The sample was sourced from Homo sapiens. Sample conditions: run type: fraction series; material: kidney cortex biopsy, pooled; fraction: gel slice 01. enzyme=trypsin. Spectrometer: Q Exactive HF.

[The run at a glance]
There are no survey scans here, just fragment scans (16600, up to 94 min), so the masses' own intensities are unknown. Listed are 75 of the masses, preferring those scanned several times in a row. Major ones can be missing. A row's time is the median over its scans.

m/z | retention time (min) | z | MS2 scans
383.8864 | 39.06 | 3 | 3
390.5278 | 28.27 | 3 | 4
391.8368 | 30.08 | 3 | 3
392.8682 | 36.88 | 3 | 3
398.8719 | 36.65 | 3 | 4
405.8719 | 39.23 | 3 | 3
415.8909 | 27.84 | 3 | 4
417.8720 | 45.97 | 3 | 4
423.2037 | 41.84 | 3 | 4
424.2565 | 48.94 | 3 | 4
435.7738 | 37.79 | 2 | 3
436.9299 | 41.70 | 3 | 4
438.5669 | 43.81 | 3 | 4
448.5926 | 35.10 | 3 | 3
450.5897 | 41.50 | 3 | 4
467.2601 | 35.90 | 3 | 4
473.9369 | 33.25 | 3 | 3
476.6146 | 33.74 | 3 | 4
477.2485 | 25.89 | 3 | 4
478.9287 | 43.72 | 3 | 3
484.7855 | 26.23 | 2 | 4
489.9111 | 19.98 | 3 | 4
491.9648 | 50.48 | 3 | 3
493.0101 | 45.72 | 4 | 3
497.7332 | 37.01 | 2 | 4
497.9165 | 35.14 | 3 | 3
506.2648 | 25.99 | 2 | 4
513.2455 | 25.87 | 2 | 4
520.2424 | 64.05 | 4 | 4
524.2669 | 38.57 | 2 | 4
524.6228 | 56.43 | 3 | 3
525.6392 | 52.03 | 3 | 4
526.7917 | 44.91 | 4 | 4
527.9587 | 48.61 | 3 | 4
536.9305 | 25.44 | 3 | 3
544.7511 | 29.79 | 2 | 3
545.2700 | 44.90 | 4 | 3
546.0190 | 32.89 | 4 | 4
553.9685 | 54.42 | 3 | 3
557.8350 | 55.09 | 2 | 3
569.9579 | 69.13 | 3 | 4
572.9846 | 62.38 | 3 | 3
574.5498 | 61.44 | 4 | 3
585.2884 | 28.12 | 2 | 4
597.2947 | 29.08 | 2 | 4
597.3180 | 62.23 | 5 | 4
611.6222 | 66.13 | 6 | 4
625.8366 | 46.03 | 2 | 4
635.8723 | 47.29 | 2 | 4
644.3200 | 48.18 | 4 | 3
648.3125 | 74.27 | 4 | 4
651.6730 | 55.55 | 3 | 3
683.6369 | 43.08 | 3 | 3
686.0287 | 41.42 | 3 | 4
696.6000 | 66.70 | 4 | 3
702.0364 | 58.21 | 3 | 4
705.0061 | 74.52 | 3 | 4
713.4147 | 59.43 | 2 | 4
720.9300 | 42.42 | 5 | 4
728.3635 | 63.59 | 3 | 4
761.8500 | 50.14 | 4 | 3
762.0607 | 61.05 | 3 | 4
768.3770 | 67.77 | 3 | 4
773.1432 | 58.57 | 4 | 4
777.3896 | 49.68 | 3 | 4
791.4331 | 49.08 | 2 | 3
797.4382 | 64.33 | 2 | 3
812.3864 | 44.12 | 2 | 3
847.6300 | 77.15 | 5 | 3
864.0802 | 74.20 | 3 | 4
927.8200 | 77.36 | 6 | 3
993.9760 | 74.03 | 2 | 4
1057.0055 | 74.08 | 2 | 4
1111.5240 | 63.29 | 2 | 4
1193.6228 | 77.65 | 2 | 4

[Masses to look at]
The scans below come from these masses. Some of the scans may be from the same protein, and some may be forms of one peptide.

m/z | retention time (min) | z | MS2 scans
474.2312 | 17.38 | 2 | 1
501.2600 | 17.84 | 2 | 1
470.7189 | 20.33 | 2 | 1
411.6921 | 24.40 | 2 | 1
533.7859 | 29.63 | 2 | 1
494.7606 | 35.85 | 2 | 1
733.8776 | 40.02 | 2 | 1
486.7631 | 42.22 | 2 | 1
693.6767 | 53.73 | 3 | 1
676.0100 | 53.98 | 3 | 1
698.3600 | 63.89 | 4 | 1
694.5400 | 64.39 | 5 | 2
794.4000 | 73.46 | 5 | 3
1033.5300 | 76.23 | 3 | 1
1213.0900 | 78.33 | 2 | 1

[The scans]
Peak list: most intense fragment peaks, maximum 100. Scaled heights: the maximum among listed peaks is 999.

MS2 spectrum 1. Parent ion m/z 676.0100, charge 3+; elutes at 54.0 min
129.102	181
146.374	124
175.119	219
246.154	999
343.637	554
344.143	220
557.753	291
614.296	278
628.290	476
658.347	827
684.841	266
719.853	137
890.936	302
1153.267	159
Leading candidate: C(pyrocam)RRDDGTGQLLLPLSDAR
How sure: 35%
Competing matches: none in contention
Fragment assignments: [(246.154, "y2"), (658.347, "y6"), (343.637, "b5 2+"), (628.290, "b11 2+"), (890.936, "b16 2+"), (684.841, "b12 2+"), (175.119, "y1")]

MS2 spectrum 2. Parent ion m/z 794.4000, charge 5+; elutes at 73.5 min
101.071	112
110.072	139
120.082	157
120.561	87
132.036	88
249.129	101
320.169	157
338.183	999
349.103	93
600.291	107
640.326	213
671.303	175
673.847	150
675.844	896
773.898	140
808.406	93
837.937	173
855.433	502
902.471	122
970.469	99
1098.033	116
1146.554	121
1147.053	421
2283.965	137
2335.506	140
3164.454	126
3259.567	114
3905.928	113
Leading candidate: SIHLSDERNLNAPVQPFEDPEHMKNVIALAFDYR as its M+2 isotope
How sure: 90%
Competing matches: none in contention
Fragment assignments: [(338.183, "b3"), (675.844, "b12 2+"), (855.433, "y7"), (1147.053, "y19 2+ isotope"), (640.326, "b11 2+"), (671.303, "y5"), (837.937, "b15 2+"), (120.082, "immonium F"), (320.169, "b3-H2O"), (773.898, "b14 2+"), (110.072, "immonium H"), (902.471, "y15 2+"), (1146.554, "y19 2+"), (1098.033, "y18 2+"), (101.071, "immonium Q")]

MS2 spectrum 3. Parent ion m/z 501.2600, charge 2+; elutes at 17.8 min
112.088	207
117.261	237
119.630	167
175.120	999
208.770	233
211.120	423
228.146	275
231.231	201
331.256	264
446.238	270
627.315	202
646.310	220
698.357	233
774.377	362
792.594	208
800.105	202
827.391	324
Leading candidate: ARQAEAAER
How sure: 99%
Competing matches: none in contention
Fragment assignments: [(175.120, "y1"), (211.120, "b2-NH3"), (774.377, "y7"), (827.391, "b8"), (228.146, "b2"), (446.238, "y4"), (698.357, "b7"), (646.310, "y6"), (112.088, "immonium R-NH3"), (627.315, "b6")]

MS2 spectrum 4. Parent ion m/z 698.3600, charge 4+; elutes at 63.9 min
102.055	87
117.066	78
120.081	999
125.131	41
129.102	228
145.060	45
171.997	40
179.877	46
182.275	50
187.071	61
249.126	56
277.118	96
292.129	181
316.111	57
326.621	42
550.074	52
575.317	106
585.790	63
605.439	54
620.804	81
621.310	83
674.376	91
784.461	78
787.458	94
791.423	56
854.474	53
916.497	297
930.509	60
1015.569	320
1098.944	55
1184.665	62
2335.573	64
Leading candidate: unknown

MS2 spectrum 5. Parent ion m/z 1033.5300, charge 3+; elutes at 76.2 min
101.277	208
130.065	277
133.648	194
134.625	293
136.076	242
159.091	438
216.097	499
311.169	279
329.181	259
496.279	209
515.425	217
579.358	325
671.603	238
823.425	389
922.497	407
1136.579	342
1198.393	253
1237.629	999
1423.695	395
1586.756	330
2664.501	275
Leading candidate: NTIALDFHLSQSALYWTDVVEDKIYR as its M+1 isotope
How sure: 90%
Competing matches: none in contention
Fragment assignments: [(1237.629, "y10"), (216.097, "b2"), (159.091, "immonium W"), (922.497, "y7"), (1423.695, "y11"), (823.425, "y6"), (1136.579, "y9"), (1586.756, "y12"), (579.358, "y4"), (311.169, "b3-H2O"), (329.181, "b3"), (136.076, "immonium Y"), (496.279, "b5-NH3")]

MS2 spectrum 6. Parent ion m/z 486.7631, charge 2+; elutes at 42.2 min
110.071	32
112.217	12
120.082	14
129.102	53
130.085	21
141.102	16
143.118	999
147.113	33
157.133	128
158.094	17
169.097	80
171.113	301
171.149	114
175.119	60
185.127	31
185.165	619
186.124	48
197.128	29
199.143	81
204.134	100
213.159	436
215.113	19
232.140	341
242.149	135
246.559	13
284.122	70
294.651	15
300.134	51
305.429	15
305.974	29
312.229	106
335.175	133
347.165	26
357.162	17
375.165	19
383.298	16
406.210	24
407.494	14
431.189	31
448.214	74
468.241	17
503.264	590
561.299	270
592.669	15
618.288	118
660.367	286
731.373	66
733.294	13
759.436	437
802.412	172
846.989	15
Leading candidate: GIALDPAMGK
How sure: 99%
Competing matches: none in contention
Fragment assignments: [(143.118, "a2"), (503.264, "y5"), (171.113, "b2"), (802.412, "y8"), (242.149, "b3"), (335.175, "y3"), (157.133, "internal IA-CO"), (618.288, "y6"), (204.134, "y2"), (169.097, "internal PA"), (284.122, "internal DPA"), (731.373, "y7"), (129.102, "y1-H2O"), (300.134, "internal PAM"), (186.124, "y2-H2O"), (147.113, "y1"), (185.127, "internal IA"), (406.210, "y4"), (130.085, "y1-NH3"), (141.102, "internal PA-CO")]

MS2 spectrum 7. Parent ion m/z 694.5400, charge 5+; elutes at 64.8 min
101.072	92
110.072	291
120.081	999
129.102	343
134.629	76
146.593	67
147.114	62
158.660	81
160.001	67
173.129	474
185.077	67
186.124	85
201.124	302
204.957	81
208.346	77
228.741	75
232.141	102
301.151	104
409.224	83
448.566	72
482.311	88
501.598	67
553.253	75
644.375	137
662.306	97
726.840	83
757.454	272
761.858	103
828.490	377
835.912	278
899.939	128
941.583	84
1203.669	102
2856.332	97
Leading candidate: SLFPGHPHSAYEQAFQGDESVRIDAMDVHVK as its M+1 isotope
How sure: 60%
Competing matches: none in contention
Fragment assignments: [(120.081, "immonium F"), (173.129, "a2"), (129.102, "y1-H2O"), (201.124, "b2"), (110.072, "immonium H"), (835.912, "y15 2+"), (899.939, "y16 2+"), (761.858, "b14 2+"), (662.306, "b12 2+"), (101.072, "immonium Q"), (482.311, "y4"), (147.114, "y1")]

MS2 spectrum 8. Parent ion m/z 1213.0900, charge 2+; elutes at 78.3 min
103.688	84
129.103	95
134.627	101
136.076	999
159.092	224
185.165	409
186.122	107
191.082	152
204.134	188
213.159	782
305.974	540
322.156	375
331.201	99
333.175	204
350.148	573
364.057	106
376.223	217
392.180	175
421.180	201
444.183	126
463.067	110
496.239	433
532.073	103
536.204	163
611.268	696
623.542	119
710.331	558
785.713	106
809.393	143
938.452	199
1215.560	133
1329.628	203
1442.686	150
Leading candidate: LVYWADAYLDYIEVVDYEGK as its M+1 isotope
How sure: 99%
Competing matches: none in contention
Fragment assignments: [(136.076, "immonium Y"), (213.159, "b2"), (611.268, "y5"), (350.148, "internal YW"), (710.331, "y6"), (496.239, "y4"), (185.165, "a2"), (322.156, "internal YW-CO"), (159.092, "immonium W"), (376.223, "b3"), (333.175, "y3"), (1329.628, "y11"), (938.452, "y8"), (204.134, "y2"), (392.180, "internal YLD"), (1442.686, "y12"), (809.393, "y7"), (186.122, "y2-H2O"), (129.103, "y1-H2O")]

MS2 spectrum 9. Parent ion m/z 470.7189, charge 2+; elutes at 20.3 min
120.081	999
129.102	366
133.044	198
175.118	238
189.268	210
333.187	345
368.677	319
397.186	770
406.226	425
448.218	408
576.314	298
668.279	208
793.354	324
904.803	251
Leading candidate: FGC(cam)KDSAR
How sure: 99%
Competing matches: none in contention
Fragment assignments: [(120.081, "immonium F"), (397.186, "y7 2+"), (448.218, "y4"), (333.187, "y3"), (793.354, "y7"), (368.677, "y6 2+"), (576.314, "y5"), (175.118, "y1"), (133.044, "immonium C(cam)")]

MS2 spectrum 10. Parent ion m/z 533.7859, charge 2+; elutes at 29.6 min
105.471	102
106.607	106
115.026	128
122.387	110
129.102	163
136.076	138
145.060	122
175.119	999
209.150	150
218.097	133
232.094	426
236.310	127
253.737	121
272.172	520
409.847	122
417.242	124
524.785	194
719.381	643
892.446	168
Leading candidate: SGSVYRLER
How sure: 95%
Competing matches: none in contention
Fragment assignments: [(175.119, "y1"), (719.381, "y5-NH3"), (232.094, "b3"), (524.785, "parent-H2O 2+"), (892.446, "b8"), (136.076, "immonium Y"), (417.242, "y3"), (145.060, "b2")]

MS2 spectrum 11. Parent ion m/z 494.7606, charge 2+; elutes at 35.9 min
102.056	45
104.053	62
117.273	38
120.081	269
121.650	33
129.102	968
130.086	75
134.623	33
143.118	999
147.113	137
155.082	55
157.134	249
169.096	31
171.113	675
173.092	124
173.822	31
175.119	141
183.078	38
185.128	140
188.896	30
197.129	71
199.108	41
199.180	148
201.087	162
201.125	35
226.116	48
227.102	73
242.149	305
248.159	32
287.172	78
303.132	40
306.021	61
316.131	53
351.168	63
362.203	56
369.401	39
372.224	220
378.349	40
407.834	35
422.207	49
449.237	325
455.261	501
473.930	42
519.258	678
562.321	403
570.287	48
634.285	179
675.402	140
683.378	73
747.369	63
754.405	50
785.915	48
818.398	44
Relative to scan 6, this peptide measures about 16.00 Da heavier. Shared peaks include that scan's b2, b3 and y1. Shifted by that mass: scan 6's y3 to 351.168, y4 to 422.207, y5 to 519.258, y6 to 634.285, y7 to 747.369.
Leading candidate: GIALDPAM(ox)GK
How sure: 99%
Competing matches: none in contention
Fragment assignments: [(143.118, "a2"), (129.102, "y1-H2O"), (519.258, "y5"), (171.113, "b2"), (455.261, "y5-CH4SO"), (242.149, "b3"), (634.285, "y6"), (147.113, "y1"), (287.172, "y3-CH4SO"), (130.086, "y1-NH3"), (747.369, "y7"), (351.168, "y3"), (104.053, "immonium M"), (316.131, "internal PAM(ox)"), (754.405, "y8-CH4SO"), (422.207, "y4"), (570.287, "y6-CH4SO"), (818.398, "y8")]

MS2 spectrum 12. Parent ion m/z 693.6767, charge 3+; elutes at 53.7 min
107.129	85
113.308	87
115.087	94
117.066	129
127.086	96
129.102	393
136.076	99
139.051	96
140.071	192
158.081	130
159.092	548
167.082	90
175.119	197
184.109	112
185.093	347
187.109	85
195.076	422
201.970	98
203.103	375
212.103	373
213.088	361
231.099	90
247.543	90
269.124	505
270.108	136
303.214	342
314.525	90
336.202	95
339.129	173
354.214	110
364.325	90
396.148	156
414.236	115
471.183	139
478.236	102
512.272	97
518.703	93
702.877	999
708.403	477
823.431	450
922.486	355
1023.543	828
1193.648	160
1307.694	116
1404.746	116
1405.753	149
Leading candidate: ETGSGGWPNGLTVDYLEKR
How sure: 99%
Competing matches: none in contention
Fragment assignments: [(702.877, "y12 2+"), (1023.543, "y8"), (159.092, "immonium W"), (269.124, "internal PNG"), (708.403, "y5"), (823.431, "y6"), (203.103, "a2"), (212.103, "internal PN"), (213.088, "b2-H2O"), (303.214, "y2"), (175.119, "y1"), (1193.648, "y10"), (1405.753, "y12 isotope"), (471.183, "b6-H2O"), (270.108, "b3-H2O"), (1307.694, "y11"), (1404.746, "y12"), (184.109, "internal PN-CO"), (136.076, "immonium Y"), (512.272, "y8 2+"), (231.099, "b2")]

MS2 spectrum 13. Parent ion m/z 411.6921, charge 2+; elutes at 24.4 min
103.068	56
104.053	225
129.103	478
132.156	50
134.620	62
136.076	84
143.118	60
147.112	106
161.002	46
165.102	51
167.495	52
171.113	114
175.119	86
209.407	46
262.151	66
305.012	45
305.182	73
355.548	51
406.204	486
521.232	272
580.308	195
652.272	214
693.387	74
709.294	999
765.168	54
Leading candidate: IGMDGSSR
How sure: 99%
Competing matches: none in contention
Fragment assignments: [(709.294, "y7"), (406.204, "y4"), (521.232, "y5"), (104.053, "immonium M"), (652.272, "y6"), (171.113, "b2"), (175.119, "y1"), (262.151, "y2"), (143.118, "a2")]

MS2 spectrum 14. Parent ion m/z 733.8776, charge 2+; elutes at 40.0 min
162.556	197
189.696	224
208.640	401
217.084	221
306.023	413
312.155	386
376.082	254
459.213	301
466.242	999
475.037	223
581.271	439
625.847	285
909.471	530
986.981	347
Leading candidate: DTIEVSKLN(deam)GAYR
How sure: 90%
Competing matches: none in contention
Fragment assignments: [(466.242, "y4"), (909.471, "y8"), (581.271, "y5"), (312.155, "b3-H2O"), (459.213, "b4"), (625.847, "y11 2+"), (217.084, "b2")]

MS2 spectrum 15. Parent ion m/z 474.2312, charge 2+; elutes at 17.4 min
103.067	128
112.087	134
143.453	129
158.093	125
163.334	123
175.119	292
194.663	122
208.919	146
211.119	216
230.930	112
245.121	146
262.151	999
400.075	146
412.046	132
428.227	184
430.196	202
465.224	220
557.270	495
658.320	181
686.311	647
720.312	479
Leading candidate: ARAEEESR
How sure: 99%
Competing matches: none in contention
Fragment assignments: [(262.151, "y2"), (686.311, "b6"), (557.270, "b5"), (720.312, "y6"), (175.119, "y1"), (465.224, "parent-H2O 2+"), (211.119, "b2-NH3"), (430.196, "y7-NH3 2+"), (428.227, "b4"), (658.320, "a6"), (112.087, "immonium R-NH3"), (158.093, "y1-NH3")]

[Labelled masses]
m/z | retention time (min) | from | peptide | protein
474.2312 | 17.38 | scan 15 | ARAEEESR | PLEC
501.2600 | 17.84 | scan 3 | ARQAEAAER | PLEC
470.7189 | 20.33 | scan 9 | FGC(cam)KDSAR | LRP1
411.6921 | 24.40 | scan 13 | IGMDGSSR | LRP1
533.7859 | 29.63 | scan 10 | SGSVYRLER | LRP1
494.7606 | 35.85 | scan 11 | GIALDPAM(ox)GK | LRP1
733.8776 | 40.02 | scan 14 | DTIEVSKLN(deam)GAYR | LRP1
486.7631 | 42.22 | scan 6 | GIALDPAMGK | LRP1
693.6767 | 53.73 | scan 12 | ETGSGGWPNGLTVDYLEKR | LRP1
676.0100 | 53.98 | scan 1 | C(pyrocam)RRDDGTGQLLLPLSDAR (only a guess) | PLEC, if the peptide is right
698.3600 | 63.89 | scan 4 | not assigned | -
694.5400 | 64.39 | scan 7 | SLFPGHPHSAYEQAFQGDESVRIDAMDVHVK as its M+1 isotope (uncertain) | LRP1, if the peptide is right
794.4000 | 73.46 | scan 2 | SIHLSDERNLNAPVQPFEDPEHMKNVIALAFDYR as its M+2 isotope | LRP1
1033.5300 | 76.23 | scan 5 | NTIALDFHLSQSALYWTDVVEDKIYR as its M+1 isotope | LRP1
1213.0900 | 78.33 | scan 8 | LVYWADAYLDYIEVVDYEGK as its M+1 isotope | LRP1

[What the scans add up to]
- Scans 2, 5, 6, 8, 9, 10, 11, 12, 13 and 14: 9 peptides of Prolow-density lipoprotein receptor-related protein 1 (LRP1, Q07954). These scans cover residues 327-336, 380-399, 762-770, 1110-1117, 1298-1323, 1429-1447, 2211-2244, 3124-3136 and 3173-3180 of its 4544 residues. Scan 7 may belong here too.
- Scans 3 and 15: 2 peptides of Plectin (PLEC, Q15149). These scans cover residues 1574-1582 and 1909-1916 of its 4684 residues. Scan 1 may belong here too.